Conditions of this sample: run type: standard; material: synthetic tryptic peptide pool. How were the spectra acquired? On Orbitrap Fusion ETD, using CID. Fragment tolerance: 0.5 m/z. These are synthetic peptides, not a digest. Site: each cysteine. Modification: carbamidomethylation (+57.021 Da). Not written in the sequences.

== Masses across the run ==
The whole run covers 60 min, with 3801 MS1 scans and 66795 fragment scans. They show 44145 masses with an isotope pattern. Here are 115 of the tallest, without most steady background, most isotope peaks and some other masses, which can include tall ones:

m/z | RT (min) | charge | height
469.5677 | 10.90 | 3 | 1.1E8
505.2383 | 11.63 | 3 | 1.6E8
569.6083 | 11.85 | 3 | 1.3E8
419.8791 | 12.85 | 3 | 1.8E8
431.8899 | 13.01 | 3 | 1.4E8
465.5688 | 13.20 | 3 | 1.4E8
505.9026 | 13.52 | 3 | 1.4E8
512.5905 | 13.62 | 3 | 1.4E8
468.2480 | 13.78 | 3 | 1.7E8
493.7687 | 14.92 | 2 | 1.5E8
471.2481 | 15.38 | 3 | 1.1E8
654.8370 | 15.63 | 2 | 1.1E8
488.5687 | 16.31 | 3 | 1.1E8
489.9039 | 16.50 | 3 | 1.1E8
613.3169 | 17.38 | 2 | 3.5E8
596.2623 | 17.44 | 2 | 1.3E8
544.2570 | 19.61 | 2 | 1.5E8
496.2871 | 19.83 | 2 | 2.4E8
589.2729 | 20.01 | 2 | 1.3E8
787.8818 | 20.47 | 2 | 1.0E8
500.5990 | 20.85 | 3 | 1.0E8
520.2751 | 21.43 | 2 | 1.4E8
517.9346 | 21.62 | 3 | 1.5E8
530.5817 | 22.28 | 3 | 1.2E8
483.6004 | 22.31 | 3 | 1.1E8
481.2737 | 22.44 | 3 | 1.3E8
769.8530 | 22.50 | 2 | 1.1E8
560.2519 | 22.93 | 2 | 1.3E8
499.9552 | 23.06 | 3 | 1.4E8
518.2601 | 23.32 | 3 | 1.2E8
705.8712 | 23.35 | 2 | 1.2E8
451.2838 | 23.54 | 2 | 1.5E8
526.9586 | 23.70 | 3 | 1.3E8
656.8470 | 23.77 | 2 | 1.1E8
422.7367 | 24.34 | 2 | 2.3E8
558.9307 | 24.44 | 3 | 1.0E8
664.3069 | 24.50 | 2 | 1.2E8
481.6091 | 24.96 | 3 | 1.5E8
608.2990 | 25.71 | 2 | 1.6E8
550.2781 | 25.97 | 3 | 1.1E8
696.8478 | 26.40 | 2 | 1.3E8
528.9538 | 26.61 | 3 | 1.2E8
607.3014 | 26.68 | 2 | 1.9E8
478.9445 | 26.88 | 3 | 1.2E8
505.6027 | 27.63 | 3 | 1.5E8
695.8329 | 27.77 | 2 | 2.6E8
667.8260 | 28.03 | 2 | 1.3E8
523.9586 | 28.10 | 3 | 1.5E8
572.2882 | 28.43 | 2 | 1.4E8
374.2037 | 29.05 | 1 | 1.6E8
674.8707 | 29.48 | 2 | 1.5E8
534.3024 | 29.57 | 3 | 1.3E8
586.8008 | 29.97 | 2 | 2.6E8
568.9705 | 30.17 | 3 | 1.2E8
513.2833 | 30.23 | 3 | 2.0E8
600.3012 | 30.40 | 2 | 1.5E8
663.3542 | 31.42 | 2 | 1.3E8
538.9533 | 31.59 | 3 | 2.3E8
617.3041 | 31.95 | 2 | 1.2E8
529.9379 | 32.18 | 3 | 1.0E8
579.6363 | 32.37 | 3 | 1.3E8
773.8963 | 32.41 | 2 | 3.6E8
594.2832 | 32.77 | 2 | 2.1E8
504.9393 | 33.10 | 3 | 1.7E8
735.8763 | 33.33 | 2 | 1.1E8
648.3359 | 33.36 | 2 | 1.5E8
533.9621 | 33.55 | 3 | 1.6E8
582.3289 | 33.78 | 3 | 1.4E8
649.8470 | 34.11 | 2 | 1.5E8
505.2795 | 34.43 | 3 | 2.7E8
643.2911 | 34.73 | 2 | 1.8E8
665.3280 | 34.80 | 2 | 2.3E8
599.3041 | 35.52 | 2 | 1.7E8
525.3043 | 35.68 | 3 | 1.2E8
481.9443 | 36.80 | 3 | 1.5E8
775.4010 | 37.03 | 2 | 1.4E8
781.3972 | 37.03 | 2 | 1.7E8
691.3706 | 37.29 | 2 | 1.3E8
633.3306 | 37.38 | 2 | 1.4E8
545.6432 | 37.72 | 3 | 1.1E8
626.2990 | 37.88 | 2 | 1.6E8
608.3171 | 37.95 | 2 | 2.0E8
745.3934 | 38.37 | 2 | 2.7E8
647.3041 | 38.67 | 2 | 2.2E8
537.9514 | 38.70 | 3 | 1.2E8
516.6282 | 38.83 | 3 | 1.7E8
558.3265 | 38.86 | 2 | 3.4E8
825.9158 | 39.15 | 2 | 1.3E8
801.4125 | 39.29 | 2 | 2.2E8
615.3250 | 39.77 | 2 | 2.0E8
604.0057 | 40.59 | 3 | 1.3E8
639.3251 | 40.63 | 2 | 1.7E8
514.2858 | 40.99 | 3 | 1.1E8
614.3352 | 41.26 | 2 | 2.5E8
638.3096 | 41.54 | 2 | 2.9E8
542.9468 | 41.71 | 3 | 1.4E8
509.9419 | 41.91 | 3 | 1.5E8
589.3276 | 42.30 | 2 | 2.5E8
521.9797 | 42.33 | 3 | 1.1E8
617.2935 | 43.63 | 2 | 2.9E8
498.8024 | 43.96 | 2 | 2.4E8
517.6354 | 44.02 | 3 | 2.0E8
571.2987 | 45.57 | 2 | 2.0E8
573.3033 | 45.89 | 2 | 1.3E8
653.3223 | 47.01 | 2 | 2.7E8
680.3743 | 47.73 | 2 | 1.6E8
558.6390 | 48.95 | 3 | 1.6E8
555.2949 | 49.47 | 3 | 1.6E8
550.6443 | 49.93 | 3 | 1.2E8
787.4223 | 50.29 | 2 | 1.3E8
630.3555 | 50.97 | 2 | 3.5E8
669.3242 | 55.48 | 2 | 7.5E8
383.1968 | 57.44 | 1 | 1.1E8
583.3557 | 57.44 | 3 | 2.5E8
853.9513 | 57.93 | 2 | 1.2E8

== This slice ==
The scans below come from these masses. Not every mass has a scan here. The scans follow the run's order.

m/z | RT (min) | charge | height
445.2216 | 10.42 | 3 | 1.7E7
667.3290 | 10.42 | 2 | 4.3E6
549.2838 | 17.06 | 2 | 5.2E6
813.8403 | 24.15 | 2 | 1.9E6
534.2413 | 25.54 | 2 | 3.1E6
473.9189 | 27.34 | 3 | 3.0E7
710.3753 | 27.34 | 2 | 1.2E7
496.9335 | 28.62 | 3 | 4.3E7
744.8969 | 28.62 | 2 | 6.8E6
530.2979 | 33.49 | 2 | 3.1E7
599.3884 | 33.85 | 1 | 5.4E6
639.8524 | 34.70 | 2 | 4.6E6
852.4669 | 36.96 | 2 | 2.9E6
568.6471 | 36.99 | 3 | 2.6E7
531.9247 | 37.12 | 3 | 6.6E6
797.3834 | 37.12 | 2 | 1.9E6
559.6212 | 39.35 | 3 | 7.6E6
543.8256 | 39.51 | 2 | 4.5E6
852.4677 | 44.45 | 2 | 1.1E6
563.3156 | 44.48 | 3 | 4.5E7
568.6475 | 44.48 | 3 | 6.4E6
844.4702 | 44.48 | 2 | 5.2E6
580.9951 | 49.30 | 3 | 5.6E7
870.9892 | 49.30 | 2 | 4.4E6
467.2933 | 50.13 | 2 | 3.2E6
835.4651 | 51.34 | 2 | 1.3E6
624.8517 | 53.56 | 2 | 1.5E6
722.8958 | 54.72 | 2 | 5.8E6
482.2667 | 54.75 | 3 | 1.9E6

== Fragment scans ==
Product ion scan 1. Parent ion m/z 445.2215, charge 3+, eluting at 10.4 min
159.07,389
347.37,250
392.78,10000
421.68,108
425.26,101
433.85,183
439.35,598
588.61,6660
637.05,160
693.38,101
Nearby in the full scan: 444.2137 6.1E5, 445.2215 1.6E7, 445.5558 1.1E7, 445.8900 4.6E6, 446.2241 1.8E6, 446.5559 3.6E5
Shortlist:
1) ASPADAQPQSHPK (prob. 0.60)
Fragment ions:
b2: 159.07
y6²⁺: 347.37
y11³⁺: 392.78
parent-H2O³⁺: 439.35
y11²⁺: 588.61
y6: 693.38

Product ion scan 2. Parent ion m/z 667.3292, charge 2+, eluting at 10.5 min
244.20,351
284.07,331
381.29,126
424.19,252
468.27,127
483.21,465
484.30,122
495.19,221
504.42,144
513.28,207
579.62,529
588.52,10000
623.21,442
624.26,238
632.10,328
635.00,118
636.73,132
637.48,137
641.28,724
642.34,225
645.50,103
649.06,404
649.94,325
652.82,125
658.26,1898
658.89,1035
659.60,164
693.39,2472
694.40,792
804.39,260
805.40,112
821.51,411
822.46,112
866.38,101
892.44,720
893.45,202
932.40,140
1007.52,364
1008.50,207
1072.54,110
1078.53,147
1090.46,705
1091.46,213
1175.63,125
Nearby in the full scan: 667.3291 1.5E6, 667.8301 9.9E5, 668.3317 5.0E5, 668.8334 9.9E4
Shortlist:
1) ASPADAQPQSHPK (prob. 0.99)
Fragment ions:
y2: 244.20
y3: 381.29
b5-H2O: 424.19
y4: 468.27
b6: 513.28
y11²⁺: 588.52
b7-H2O: 623.21
b7: 641.28
b7 iso1: 642.34
parent-H2O²⁺: 658.26
y6: 693.39
y6 iso1: 694.40
y7-NH3: 804.39
y7-NH3 iso1: 805.40
y7: 821.51
y7 iso1: 822.46
b9: 866.38
y8: 892.44
y8 iso1: 893.45
y9: 1007.52
y9 iso1: 1008.50
b11-H2O: 1072.54
b11: 1090.46
b11 iso1: 1091.46

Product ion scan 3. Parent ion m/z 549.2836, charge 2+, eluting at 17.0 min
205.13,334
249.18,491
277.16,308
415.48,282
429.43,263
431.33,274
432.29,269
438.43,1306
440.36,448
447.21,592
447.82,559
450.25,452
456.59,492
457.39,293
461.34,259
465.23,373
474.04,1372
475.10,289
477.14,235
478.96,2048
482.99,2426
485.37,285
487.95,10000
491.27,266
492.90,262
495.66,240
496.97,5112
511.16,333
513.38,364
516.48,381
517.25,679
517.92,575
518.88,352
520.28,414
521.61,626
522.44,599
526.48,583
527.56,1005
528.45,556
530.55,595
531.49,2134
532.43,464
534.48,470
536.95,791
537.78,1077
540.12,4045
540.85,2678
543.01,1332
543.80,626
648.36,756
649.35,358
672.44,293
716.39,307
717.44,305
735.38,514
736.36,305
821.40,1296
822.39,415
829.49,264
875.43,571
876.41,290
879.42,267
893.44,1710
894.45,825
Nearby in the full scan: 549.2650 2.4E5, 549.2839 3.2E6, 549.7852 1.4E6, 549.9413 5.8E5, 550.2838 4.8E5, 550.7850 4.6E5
Shortlist:
1) YLSRGASGTVS (prob. 0.99)
Fragment ions:
y2: 205.13
a2: 249.18
b2: 277.16
y5: 450.25
b10-H2O²⁺: 487.95
b10²⁺: 496.97
b4: 520.28
parent-H2O²⁺: 540.12
b6: 648.36
b6 iso1: 649.35
y8-H2O: 716.39
b7: 735.38
b7 iso1: 736.36
y9: 821.40
y9 iso1: 822.39
b9-H2O: 875.43
b9: 893.44
b9 iso1: 894.45

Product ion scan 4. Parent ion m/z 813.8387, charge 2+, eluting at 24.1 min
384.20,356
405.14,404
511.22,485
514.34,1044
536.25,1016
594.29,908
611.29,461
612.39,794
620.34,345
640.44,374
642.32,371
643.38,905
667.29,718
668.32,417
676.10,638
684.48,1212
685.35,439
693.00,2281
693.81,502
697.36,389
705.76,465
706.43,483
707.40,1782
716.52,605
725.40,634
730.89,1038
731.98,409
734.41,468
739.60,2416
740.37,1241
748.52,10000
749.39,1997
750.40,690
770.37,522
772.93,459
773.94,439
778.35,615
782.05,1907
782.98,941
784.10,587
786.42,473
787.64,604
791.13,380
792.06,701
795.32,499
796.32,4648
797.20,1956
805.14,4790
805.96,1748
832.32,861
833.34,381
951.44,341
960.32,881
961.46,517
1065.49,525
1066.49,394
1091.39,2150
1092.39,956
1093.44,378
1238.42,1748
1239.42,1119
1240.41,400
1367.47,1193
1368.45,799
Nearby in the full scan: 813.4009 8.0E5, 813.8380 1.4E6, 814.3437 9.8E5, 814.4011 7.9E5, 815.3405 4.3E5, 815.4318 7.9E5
Shortlist:
1) SEESENRQMM[+15.9949]EQL (prob. 0.98)
Fragment ions:
a4: 405.14
y4: 536.25
y5: 667.29
b6: 676.10
b11²⁺: 684.48
y11²⁺: 705.76
b12²⁺: 748.52
y12²⁺: 770.37
y6-NH3: 778.35
y6: 795.32
parent-H2O²⁺: 805.14
b7: 832.32
b7 iso1: 833.34
y7: 951.44
b8: 960.32
b8 iso1: 961.46
y8: 1065.49
y8 iso1: 1066.49
b9: 1091.39
b9 iso1: 1092.39
b10: 1238.42
b10 iso1: 1239.42
b11: 1367.47
b11 iso1: 1368.45

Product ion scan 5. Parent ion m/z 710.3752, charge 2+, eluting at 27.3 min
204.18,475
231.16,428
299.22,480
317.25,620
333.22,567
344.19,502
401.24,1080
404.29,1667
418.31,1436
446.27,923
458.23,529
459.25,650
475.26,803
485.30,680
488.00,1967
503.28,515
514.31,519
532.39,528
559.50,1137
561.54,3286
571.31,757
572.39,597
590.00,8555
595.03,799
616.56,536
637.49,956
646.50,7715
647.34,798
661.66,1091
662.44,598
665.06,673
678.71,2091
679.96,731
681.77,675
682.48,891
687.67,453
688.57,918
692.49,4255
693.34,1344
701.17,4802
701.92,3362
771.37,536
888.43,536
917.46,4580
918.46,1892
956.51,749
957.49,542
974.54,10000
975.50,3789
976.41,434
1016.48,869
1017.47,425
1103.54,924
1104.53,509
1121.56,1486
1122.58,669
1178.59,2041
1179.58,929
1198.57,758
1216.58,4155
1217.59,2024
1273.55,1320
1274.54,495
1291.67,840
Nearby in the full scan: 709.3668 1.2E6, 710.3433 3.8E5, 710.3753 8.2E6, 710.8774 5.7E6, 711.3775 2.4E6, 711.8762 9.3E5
Shortlist:
1) GALGFGPQCKSIGK (prob. 0.99)
Fragment ions:
y2: 204.18
y3: 317.25
y4: 404.29
a5: 418.31
b5: 446.27
y8²⁺: 459.25
a6: 475.26
b6-H2O: 485.30
y9²⁺: 488.00
b6: 503.28
y5-H2O: 514.31
y5: 532.39
y10²⁺: 561.54
y11²⁺: 590.00
b13²⁺ or y12-H2O²⁺: 637.49
y12²⁺: 646.50
y13²⁺: 681.77
y6: 692.49
y6 iso1: 693.34
parent-H2O²⁺: 701.17
b9: 888.43
y8: 917.46
y8 iso1: 918.46
y9-H2O: 956.51
y9: 974.54
y9 iso1: 975.50
b10: 1016.48
b10 iso1: 1017.47
b11: 1103.54
y10: 1121.56
y10 iso1: 1122.58
y11: 1178.59
y11 iso1: 1179.58
b12-H2O: 1198.57
b12: 1216.58
b12 iso1: 1217.59
b13: 1273.55
b13 iso1: 1274.54
y12: 1291.67

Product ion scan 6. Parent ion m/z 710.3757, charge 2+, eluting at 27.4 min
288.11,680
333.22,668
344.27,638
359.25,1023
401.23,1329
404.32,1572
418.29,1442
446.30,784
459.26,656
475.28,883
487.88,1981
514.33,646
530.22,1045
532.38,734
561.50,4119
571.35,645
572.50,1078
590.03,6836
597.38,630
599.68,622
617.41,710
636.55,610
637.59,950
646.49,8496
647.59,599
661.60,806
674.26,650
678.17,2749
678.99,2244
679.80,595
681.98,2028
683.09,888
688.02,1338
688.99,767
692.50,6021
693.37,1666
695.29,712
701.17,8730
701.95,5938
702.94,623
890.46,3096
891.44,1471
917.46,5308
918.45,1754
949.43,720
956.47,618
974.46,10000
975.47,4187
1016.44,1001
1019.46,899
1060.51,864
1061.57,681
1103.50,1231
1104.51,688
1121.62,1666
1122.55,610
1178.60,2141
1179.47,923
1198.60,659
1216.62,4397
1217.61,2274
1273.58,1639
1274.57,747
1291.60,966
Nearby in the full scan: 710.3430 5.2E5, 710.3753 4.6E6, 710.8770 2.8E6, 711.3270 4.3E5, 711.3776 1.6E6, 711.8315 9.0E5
The same precursor as scan 5 and at about the same time. Recurring here: that scan's y9²⁺, y10, y10²⁺, y11, y11²⁺, y12, y12²⁺ and y13²⁺.
Shortlist:
1) GALGFGPQCKSIGK (prob. 0.99)
Fragment ions:
y4: 404.32
a5: 418.29
b5: 446.30
y8²⁺: 459.26
a6: 475.28
y9²⁺: 487.88
y5-H2O: 514.33
y5: 532.38
y10²⁺: 561.50
y11²⁺: 590.03
y12-H2O²⁺ or b13²⁺: 637.59
y12²⁺: 646.49
y13²⁺: 681.98
y6: 692.50
y6 iso1: 693.37
parent-H2O²⁺: 701.17
y8: 917.46
y8 iso1: 918.45
y9-H2O: 956.47
y9: 974.46
y9 iso1: 975.47
b10: 1016.44
b11: 1103.50
y10: 1121.62
y10 iso1: 1122.55
y11: 1178.60
y11 iso1: 1179.47
b12-H2O: 1198.60
b12: 1216.62
b12 iso1: 1217.61
b13: 1273.58
y12: 1291.60

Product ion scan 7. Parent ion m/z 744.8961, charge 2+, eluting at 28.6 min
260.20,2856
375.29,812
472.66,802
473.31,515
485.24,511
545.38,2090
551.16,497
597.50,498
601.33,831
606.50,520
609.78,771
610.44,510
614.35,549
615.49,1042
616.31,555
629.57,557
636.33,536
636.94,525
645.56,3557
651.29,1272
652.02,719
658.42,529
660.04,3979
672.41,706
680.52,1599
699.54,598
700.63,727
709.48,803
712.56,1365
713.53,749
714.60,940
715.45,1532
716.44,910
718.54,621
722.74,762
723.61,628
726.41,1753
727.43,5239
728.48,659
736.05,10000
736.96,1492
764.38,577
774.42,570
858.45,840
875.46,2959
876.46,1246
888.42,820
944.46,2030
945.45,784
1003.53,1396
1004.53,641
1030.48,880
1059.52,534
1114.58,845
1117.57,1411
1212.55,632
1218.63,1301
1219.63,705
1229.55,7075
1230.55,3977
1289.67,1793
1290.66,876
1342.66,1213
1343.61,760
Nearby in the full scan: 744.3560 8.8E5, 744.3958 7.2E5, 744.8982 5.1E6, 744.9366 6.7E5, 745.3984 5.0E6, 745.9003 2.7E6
Shortlist:
1) AQATNKCGLGLDLK (prob. 0.99)
Fragment ions:
y2: 260.20
y3: 375.29
y5: 545.38
y11²⁺: 609.78
b6: 614.35
b12²⁺: 615.49
y12-H2O²⁺: 636.33
y12²⁺: 645.56
y6: 658.42
y13²⁺: 709.48
y7: 715.45
y7 iso1: 716.44
parent-H2O²⁺: 736.05
b7: 774.42
y8-NH3: 858.45
y8: 875.46
y8 iso1: 876.46
b9: 944.46
b9 iso1: 945.45
y9: 1003.53
y9 iso1: 1004.53
b11: 1114.58
y10: 1117.57
b12-NH3: 1212.55
y11: 1218.63
y11 iso1: 1219.63
b12: 1229.55
b12 iso1: 1230.55
y12: 1289.67
y12 iso1: 1290.66
b13: 1342.66
b13 iso1: 1343.61

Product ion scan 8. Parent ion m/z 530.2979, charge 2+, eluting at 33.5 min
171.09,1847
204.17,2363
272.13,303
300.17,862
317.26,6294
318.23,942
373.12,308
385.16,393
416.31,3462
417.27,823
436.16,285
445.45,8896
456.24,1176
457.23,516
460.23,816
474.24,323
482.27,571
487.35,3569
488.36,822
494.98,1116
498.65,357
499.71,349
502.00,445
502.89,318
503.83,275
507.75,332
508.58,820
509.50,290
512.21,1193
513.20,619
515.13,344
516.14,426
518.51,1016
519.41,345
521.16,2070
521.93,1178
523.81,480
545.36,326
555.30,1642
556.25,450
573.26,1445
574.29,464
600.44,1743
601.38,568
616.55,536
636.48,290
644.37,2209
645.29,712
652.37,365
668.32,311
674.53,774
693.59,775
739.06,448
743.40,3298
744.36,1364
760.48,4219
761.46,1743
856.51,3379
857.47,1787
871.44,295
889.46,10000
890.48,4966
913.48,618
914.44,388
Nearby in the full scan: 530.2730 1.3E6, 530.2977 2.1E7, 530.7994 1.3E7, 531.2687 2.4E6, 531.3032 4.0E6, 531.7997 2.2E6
Shortlist:
1) AVECIAVLGK (prob. 0.99)
Fragment ions:
b2: 171.09
y2: 204.17
a3: 272.13
b3: 300.17
y3: 317.26
y4: 416.31
y4 iso1: 417.27
y8²⁺: 445.45
b4: 460.23
y5: 487.35
y5 iso1: 488.36
y9²⁺: 494.98
parent-H2O²⁺: 521.16
b5-H2O: 555.30
b5-H2O iso1: 556.25
b5: 573.26
b5 iso1: 574.29
y6: 600.44
y6 iso1: 601.38
b6: 644.37
b6 iso1: 645.29
b7: 743.40
b7 iso1: 744.36
y7: 760.48
y7 iso1: 761.46
b8: 856.51
b8 iso1: 857.47
y8-H2O: 871.44
y8: 889.46
y8 iso1: 890.48
b9: 913.48
b9 iso1: 914.44

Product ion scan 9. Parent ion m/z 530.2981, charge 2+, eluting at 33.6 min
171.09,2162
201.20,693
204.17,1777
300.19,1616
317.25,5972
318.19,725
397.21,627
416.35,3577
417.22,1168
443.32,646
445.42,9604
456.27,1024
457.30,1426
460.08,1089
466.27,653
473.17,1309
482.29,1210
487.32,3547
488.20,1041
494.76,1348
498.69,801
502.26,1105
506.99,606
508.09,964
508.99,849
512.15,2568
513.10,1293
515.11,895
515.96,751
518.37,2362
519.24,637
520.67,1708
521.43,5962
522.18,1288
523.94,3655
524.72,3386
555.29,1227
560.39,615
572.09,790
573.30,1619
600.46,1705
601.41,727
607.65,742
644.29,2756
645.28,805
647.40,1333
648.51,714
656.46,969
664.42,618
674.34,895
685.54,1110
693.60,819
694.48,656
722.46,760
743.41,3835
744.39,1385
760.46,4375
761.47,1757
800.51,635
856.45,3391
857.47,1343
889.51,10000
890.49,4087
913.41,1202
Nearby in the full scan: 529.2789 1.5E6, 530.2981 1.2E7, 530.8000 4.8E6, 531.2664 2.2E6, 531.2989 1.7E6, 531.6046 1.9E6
Same precursor as scan 8 and at about the same time. Recurring here: scan 8's y3, y4, y5, y6, y7, y8, y8²⁺ and y9²⁺.
Shortlist:
1) AVECIAVLGK (prob. 0.99)
Fragment ions:
b2: 171.09
y2: 204.17
b3: 300.19
y3: 317.25
y4: 416.35
y4 iso1: 417.22
y8²⁺: 445.42
b4: 460.08
y5: 487.32
y5 iso1: 488.20
y9²⁺: 494.76
parent-H2O²⁺: 521.43
b5-H2O: 555.29
b5: 573.30
y6: 600.46
y6 iso1: 601.41
b6: 644.29
b6 iso1: 645.28
b7: 743.41
b7 iso1: 744.39
y7: 760.46
y7 iso1: 761.47
b8: 856.45
b8 iso1: 857.47
y8: 889.51
y8 iso1: 890.49
b9: 913.41

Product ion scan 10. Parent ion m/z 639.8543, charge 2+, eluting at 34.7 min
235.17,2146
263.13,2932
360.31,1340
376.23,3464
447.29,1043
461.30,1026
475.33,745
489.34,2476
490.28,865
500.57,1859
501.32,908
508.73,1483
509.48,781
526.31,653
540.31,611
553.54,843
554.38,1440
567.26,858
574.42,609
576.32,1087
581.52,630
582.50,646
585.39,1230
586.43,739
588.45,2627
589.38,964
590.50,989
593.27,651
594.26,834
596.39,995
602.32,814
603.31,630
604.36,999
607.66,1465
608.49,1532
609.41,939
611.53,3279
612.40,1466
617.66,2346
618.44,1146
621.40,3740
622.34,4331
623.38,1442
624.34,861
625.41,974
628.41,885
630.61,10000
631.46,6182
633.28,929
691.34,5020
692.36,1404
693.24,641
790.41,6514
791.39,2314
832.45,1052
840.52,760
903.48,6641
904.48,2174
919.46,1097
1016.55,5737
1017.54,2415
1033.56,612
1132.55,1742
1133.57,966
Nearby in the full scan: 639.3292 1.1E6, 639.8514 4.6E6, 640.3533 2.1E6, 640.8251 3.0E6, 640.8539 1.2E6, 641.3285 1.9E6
Shortlist:
1) VYIIVDESNVK (prob. 0.99)
Fragment ions:
a2: 235.17
b2: 263.13
y3: 360.31
b3: 376.23
y4: 447.29
a4: 461.30
b4: 489.34
b4 iso1: 490.28
y5: 576.32
y10-H2O²⁺: 581.52
b5: 588.45
b5 iso1: 589.38
y10²⁺: 590.50
parent-H2O²⁺: 630.61
y6: 691.34
y6 iso1: 692.36
y7: 790.41
y7 iso1: 791.39
b7: 832.45
y8: 903.48
y8 iso1: 904.48
b8: 919.46
y9: 1016.55
y9 iso1: 1017.54
b9: 1033.56
b10: 1132.55
b10 iso1: 1133.57

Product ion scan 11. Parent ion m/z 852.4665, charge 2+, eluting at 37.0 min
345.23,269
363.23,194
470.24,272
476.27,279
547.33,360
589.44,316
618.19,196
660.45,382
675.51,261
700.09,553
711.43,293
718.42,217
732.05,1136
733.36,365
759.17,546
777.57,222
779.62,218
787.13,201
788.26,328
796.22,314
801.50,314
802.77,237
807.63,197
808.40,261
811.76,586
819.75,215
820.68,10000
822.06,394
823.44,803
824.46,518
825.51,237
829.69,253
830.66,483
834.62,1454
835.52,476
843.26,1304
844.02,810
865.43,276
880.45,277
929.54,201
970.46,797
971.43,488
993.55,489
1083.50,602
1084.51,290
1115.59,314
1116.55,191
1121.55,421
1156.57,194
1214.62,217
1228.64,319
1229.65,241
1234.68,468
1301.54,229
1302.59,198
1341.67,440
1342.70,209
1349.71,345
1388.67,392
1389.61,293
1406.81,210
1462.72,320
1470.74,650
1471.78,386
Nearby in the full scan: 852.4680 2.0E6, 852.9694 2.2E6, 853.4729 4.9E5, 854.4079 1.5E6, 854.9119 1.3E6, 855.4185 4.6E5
Shortlist:
1) LQLDLQKM[+15.9949]ELLESK (prob. 0.99)
Fragment ions:
y3-H2O: 345.23
y3: 363.23
b4: 470.24
y4: 476.27
y5: 589.44
y11²⁺: 675.51
b6: 711.43
y6: 718.42
y12²⁺: 732.05
parent-H2O²⁺: 843.26
y7: 865.43
y8: 993.55
b9: 1115.59
b9 iso1: 1116.55
y9: 1121.55
b10: 1228.64
b10 iso1: 1229.65
y10: 1234.68
b11: 1341.67
b11 iso1: 1342.70
y11: 1349.71
y12: 1462.72
b12: 1470.74
b12 iso1: 1471.78

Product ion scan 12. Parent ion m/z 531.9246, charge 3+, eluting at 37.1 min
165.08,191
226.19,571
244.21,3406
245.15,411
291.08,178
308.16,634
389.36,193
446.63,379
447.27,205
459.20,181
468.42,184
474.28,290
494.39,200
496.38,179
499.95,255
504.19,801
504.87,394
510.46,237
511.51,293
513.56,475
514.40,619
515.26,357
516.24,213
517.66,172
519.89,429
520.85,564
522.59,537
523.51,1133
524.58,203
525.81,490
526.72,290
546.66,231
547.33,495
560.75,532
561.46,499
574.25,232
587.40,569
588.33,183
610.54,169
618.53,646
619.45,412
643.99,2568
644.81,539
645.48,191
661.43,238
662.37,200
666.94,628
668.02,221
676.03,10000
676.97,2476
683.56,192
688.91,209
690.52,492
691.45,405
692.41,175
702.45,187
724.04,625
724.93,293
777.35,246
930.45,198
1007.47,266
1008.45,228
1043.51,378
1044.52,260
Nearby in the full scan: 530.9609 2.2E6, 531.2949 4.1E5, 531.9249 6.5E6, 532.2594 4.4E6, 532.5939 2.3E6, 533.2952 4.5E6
Shortlist:
1) FCIRISDDIDDPK (prob. 0.99)
Fragment ions:
y2-H2O: 226.19
y2: 244.21
b2: 308.16
y4: 474.28
b8²⁺: 504.19
b10²⁺: 618.53
y11²⁺: 643.99
b11²⁺: 676.03
b5: 690.52
y6: 702.45
y12²⁺: 724.04
b6: 777.35
b8: 1007.47

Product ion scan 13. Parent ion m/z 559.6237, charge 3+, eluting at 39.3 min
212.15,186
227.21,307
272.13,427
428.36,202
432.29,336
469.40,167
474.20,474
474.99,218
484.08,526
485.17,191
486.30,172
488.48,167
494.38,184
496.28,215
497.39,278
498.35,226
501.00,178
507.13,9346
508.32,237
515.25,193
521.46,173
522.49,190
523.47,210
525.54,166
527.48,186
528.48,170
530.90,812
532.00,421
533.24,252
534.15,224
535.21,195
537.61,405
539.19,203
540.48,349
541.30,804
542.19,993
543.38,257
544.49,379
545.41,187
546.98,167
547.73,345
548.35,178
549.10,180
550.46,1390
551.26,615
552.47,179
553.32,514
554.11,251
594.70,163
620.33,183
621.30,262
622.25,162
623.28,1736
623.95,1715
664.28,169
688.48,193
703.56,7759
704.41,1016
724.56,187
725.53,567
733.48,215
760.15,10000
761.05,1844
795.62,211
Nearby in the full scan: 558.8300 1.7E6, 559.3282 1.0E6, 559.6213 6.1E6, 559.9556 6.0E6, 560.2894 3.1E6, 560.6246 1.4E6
Shortlist: unidentified

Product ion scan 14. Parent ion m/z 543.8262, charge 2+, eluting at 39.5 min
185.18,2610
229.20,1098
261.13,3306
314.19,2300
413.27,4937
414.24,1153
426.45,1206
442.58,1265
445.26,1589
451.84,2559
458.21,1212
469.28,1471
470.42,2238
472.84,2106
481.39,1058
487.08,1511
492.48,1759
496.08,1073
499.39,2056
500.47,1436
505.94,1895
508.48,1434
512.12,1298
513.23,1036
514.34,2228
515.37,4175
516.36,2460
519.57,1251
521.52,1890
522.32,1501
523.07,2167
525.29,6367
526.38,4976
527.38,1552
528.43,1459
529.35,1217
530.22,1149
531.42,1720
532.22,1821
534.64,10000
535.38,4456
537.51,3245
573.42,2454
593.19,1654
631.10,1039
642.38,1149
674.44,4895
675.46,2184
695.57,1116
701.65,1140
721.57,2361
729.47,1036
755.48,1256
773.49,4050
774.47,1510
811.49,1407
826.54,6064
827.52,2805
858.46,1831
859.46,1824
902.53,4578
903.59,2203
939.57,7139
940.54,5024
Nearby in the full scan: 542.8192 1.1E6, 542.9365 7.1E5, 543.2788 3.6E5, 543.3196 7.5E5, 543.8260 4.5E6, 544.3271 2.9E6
Shortlist:
1) ALEVTKLAIE (prob. 0.99)
Fragment ions:
b2: 185.18
y2: 261.13
b3: 314.19
b4: 413.27
b4 iso1: 414.24
y4: 445.26
y8²⁺: 451.84
y9²⁺: 508.48
b5: 514.34
parent-H2O²⁺: 534.64
y5: 573.42
b6: 642.38
y6: 674.44
y6 iso1: 675.46
b7: 755.48
y7: 773.49
y7 iso1: 774.47
b8: 826.54
b8 iso1: 827.52
y8: 902.53
y8 iso1: 903.59
b9: 939.57
b9 iso1: 940.54

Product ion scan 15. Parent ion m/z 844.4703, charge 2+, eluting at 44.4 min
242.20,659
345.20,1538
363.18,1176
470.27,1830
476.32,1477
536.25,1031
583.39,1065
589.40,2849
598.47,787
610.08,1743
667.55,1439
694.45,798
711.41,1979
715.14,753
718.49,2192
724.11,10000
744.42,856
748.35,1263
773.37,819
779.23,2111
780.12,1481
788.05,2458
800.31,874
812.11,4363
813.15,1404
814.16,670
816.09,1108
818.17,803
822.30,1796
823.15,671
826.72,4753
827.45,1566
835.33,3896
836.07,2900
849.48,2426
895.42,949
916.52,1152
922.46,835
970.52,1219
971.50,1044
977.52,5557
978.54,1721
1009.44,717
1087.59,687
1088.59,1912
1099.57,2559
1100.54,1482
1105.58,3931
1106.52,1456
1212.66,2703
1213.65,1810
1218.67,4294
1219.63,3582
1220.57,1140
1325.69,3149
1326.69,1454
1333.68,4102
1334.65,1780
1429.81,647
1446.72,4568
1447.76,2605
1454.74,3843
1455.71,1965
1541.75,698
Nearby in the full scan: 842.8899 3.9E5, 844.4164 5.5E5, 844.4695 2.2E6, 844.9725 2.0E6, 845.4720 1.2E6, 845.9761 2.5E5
Relative to scan 11, the neutral mass is about 15.99 Da lighter. Shared peaks include that scan's b4, b6, y3, y4, y5 and y6. Shifted by that mass: that scan's b9 to 1099.57, b10 to 1212.66, b11 to 1325.69, b12 to 1454.74, y7 to 849.48.
Shortlist:
1) LQLDLQKMELLESK (prob. 0.99)
Fragment ions:
b2: 242.20
y3-H2O: 345.20
y3: 363.18
b4: 470.27
y4: 476.32
b5: 583.39
y5: 589.40
y10²⁺: 610.08
y11²⁺: 667.55
b6-NH3: 694.45
b6: 711.41
y12-H2O²⁺: 715.14
y6: 718.49
y12²⁺: 724.11
y13²⁺: 788.05
parent-H2O²⁺: 835.33
y7: 849.48
b8: 970.52
y8: 977.52
y8 iso1: 978.54
y9-H2O: 1087.59
y9-NH3: 1088.59
b9: 1099.57
b9 iso1: 1100.54
y9: 1105.58
y9 iso1: 1106.52
b10: 1212.66
b10 iso1: 1213.65
y10: 1218.67
y10 iso1: 1219.63
b11: 1325.69
b11 iso1: 1326.69
y11: 1333.68
y11 iso1: 1334.65
y12-NH3: 1429.81
y12: 1446.72
y12 iso1: 1447.76
b12: 1454.74
b12 iso1: 1455.71
b13: 1541.75

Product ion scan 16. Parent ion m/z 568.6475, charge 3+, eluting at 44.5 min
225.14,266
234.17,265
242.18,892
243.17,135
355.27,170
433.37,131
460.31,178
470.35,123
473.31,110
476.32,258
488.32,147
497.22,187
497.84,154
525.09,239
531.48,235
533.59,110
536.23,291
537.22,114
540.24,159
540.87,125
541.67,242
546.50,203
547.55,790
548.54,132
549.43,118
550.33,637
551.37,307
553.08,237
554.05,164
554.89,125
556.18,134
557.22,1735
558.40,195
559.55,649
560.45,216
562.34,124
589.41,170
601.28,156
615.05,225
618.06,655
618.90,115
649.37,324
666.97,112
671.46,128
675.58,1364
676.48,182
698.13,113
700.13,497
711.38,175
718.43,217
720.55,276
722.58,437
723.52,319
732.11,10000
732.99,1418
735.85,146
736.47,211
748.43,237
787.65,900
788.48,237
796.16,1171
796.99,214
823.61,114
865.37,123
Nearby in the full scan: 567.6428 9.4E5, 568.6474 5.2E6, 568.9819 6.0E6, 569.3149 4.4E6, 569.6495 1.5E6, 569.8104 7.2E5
Same neutral mass as scan 11, in a different charge state, but 7 min later. The peaks in common include scan 11's y4, y6, y11²⁺ and y12²⁺.
Shortlist:
1) LQLDLQKM[+15.9949]ELLESK (prob. 0.99)
Fragment ions:
b2-NH3: 225.14
y2: 234.17
b2: 242.18
y4: 476.32
b10²⁺: 615.05
y10²⁺: 618.06
y11²⁺: 675.58
y6: 718.43
y12²⁺: 732.11
y13²⁺: 796.16

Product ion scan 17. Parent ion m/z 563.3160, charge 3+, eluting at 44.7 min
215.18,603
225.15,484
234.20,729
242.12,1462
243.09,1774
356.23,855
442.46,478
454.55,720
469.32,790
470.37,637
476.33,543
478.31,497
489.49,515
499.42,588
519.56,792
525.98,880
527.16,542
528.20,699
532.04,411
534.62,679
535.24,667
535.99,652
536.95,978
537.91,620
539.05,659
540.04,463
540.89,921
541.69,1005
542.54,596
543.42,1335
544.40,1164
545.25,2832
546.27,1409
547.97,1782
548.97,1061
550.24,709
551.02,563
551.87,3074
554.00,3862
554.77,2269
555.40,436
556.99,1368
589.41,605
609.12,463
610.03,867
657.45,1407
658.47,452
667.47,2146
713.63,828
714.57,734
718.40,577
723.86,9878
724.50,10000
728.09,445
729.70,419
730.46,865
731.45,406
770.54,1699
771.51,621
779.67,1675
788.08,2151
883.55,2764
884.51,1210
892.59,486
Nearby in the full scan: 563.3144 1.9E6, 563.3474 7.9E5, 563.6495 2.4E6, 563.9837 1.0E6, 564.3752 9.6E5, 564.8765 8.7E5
The same neutral mass as scan 15, in a different charge state and at about the same time. Recurring here: that scan's b2, y4, y5, y6, y10²⁺, y11²⁺, y12²⁺ and y13²⁺.
Shortlist:
1) LQLDLQKMELLESK (prob. 0.99)
Fragment ions:
b2-NH3: 225.15
y2: 234.20
b2: 242.12
y4: 476.33
y8²⁺: 489.49
y13³⁺: 525.98
y5: 589.41
y10²⁺: 610.03
y11²⁺: 667.47
y6: 718.40
y12²⁺: 723.86
b12²⁺: 728.09
y13²⁺: 788.08

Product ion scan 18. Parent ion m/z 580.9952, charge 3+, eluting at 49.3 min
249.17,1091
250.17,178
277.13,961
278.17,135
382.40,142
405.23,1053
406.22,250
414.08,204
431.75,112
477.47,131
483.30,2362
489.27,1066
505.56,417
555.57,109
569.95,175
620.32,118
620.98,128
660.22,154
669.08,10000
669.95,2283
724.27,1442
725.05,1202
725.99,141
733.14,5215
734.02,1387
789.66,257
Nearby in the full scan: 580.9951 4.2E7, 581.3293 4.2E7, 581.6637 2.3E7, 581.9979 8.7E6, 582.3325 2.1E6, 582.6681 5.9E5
Shortlist:
1) YLQPTEFVFLKISR (prob. 0.99)
Fragment ions:
a2: 249.17
b2: 277.13
b3: 405.23
b3 iso1: 406.22
y10³⁺: 414.08
y12³⁺: 489.27
y8²⁺: 505.56
y11²⁺: 669.08
y12-H2O²⁺ or y12-NH3²⁺: 724.27
y12²⁺: 733.14
y13²⁺: 789.66

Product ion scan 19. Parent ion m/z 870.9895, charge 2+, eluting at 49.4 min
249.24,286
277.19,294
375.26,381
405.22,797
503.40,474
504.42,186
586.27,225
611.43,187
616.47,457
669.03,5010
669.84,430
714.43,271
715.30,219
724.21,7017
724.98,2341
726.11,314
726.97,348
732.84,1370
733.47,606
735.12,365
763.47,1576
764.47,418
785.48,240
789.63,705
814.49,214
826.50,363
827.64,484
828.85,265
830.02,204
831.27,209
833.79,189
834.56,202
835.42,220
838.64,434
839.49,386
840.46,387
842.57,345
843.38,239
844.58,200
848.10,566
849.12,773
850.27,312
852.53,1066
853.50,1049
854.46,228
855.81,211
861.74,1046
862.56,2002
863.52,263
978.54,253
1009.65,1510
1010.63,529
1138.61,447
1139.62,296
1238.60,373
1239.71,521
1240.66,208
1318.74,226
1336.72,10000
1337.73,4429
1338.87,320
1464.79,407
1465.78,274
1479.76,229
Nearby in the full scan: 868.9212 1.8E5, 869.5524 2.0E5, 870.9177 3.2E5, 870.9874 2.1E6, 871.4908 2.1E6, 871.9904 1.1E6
Same neutral mass as scan 18, at another charge and at about the same time. The peaks in common include that scan's b2, b3, y11²⁺, y12²⁺ and y13²⁺.
Shortlist:
1) YLQPTEFVFLKISR (prob. 0.99)
Fragment ions:
a2: 249.24
b2: 277.19
y3: 375.26
b3: 405.22
y4: 503.40
y4 iso1: 504.42
b5-NH3: 586.27
y5: 616.47
y11²⁺: 669.03
b6-H2O: 714.43
y12-H2O²⁺: 724.21
y12²⁺: 732.84
y6: 763.47
y6 iso1: 764.47
y13²⁺: 789.63
parent-H2O²⁺: 861.74
y7: 862.56
y7 iso1: 863.52
b8: 978.54
y8: 1009.65
y8 iso1: 1010.63
y9: 1138.61
y9 iso1: 1139.62
b10: 1238.60
y10: 1239.71
y10 iso1: 1240.66
y11-H2O: 1318.74
y11: 1336.72
y11 iso1: 1337.73
y12: 1464.79
y12 iso1: 1465.78
b12: 1479.76

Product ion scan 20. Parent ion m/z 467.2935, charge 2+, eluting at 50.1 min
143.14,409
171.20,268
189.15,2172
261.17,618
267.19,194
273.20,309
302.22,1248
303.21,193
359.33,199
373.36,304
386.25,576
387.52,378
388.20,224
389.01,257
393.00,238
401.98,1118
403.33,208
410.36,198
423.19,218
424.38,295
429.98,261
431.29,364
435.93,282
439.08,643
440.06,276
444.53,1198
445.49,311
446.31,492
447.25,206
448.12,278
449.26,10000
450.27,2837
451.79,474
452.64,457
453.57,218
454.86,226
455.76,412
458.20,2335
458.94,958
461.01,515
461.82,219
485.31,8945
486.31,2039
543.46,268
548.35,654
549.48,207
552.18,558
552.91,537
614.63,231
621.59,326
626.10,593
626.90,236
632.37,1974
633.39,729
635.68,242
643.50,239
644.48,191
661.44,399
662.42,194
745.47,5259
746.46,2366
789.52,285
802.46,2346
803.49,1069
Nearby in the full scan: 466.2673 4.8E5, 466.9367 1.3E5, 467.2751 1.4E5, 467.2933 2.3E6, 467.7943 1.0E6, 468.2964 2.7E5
Shortlist:
1) SGKLVFLGL (prob. 0.99)
Fragment ions:
y2-H2O: 171.20
y2: 189.15
b3: 273.20
y3: 302.22
b4: 386.25
b8²⁺: 401.98
y4-H2O: 431.29
y4: 449.26
y4 iso1: 450.27
parent-H2O²⁺: 458.20
b5: 485.31
b5 iso1: 486.31
y5: 548.35
y5 iso1: 549.48
b6: 632.37
b6 iso1: 633.39
y6: 661.44
y6 iso1: 662.42
b7: 745.47
b7 iso1: 746.46
y7: 789.52
b8: 802.46
b8 iso1: 803.49

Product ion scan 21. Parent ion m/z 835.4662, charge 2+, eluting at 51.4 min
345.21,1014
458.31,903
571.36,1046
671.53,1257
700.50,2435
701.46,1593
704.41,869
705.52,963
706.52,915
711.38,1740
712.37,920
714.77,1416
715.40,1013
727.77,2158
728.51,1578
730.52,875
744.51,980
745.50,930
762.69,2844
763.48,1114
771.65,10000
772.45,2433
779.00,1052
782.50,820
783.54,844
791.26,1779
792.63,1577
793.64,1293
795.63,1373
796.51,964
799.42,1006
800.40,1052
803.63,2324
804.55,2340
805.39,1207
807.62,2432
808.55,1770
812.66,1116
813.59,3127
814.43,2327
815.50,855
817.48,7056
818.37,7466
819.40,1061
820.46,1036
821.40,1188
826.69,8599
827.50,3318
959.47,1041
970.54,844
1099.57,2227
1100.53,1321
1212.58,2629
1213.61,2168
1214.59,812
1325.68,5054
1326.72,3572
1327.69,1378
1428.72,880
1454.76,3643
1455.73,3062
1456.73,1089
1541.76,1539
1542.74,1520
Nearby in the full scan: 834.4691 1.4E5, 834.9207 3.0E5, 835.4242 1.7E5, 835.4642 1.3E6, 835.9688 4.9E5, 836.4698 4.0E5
Shortlist: none found

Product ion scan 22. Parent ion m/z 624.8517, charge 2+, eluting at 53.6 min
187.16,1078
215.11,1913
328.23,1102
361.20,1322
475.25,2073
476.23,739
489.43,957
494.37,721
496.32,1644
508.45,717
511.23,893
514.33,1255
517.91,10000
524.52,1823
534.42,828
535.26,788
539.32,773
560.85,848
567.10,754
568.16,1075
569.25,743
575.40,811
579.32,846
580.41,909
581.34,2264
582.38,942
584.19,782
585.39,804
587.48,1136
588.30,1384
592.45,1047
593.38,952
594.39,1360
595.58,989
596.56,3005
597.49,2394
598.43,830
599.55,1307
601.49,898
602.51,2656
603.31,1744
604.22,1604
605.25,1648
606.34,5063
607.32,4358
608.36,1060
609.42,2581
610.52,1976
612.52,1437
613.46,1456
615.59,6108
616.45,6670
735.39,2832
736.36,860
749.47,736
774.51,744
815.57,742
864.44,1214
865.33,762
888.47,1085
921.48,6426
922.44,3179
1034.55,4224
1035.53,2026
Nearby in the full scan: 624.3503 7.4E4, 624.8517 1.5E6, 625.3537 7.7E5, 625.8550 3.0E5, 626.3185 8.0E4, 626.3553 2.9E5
Shortlist:
1) TLIGEIFNSVR (prob. 0.99)
Fragment ions:
a2: 187.16
b2: 215.11
b3: 328.23
y3: 361.20
y4: 475.25
y4 iso1: 476.23
b5-H2O: 496.32
b5: 514.33
y9²⁺: 517.91
y5-NH3: 605.25
b6-H2O: 609.42
parent-H2O²⁺: 615.59
y6: 735.39
y6 iso1: 736.36
b7: 774.51
y7: 864.44
y7 iso1: 865.33
b8: 888.47
y8: 921.48
y8 iso1: 922.44
y9: 1034.55
y9 iso1: 1035.53

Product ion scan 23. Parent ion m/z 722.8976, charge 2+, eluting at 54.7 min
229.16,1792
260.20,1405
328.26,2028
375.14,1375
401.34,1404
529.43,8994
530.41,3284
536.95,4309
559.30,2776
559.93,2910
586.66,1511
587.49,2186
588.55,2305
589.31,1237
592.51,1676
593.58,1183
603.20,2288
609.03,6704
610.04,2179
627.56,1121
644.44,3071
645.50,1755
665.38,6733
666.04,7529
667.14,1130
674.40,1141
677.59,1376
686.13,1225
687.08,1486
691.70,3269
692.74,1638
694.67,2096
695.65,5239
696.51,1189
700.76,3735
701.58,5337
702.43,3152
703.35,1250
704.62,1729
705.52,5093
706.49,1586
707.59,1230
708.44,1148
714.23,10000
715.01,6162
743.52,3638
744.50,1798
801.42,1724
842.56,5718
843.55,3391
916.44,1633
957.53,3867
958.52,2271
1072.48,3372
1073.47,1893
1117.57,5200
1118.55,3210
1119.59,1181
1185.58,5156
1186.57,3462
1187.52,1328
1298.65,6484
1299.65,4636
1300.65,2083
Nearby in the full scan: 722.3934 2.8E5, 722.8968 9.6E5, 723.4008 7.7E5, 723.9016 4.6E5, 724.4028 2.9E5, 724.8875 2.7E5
Shortlist:
1) DLVCDVVDRILK (prob. 0.99)
Fragment ions:
b2: 229.16
y2: 260.20
b3: 328.26
y4: 529.43
y4 iso1: 530.41
b9²⁺: 536.95
y9²⁺: 559.30
b5: 603.20
y10²⁺: 609.03
y5: 644.44
y11²⁺: 665.38
parent-H2O²⁺: 714.23
y6: 743.52
y6 iso1: 744.50
b7: 801.42
y7: 842.56
y7 iso1: 843.55
b8: 916.44
y8: 957.53
y8 iso1: 958.52
b9: 1072.48
b9 iso1: 1073.47
y9: 1117.57
y9 iso1: 1118.55
b10: 1185.58
b10 iso1: 1186.57
b11: 1298.65
b11 iso1: 1299.65

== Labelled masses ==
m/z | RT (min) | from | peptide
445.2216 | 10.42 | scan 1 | ASPADAQPQSHPK (uncertain)
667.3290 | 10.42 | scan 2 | ASPADAQPQSHPK
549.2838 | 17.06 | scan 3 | YLSRGASGTVS
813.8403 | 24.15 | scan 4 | SEESENRQMM[+15.9949]EQL
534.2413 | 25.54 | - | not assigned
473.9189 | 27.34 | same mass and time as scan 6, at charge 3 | GALGFGPQCKSIGK
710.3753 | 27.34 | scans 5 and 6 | GALGFGPQCKSIGK
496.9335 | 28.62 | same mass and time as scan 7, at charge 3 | AQATNKCGLGLDLK
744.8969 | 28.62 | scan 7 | AQATNKCGLGLDLK
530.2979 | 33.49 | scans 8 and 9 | AVECIAVLGK
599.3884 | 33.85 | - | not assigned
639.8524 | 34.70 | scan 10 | VYIIVDESNVK
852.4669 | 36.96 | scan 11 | LQLDLQKM[+15.9949]ELLESK
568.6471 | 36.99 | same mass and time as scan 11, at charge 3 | LQLDLQKM[+15.9949]ELLESK
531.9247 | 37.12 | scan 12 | FCIRISDDIDDPK
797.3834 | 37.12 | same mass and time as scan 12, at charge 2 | FCIRISDDIDDPK
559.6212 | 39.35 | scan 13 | not assigned
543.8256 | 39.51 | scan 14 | ALEVTKLAIE
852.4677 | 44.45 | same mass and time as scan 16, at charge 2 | LQLDLQKM[+15.9949]ELLESK
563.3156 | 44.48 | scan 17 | LQLDLQKMELLESK
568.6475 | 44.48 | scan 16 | LQLDLQKM[+15.9949]ELLESK
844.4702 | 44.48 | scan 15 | LQLDLQKMELLESK
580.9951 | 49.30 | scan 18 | YLQPTEFVFLKISR
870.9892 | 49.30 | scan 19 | YLQPTEFVFLKISR
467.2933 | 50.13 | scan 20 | SGKLVFLGL
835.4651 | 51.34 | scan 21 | not assigned
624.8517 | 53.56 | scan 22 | TLIGEIFNSVR
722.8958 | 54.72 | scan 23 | DLVCDVVDRILK
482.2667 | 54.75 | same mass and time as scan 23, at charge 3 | DLVCDVVDRILK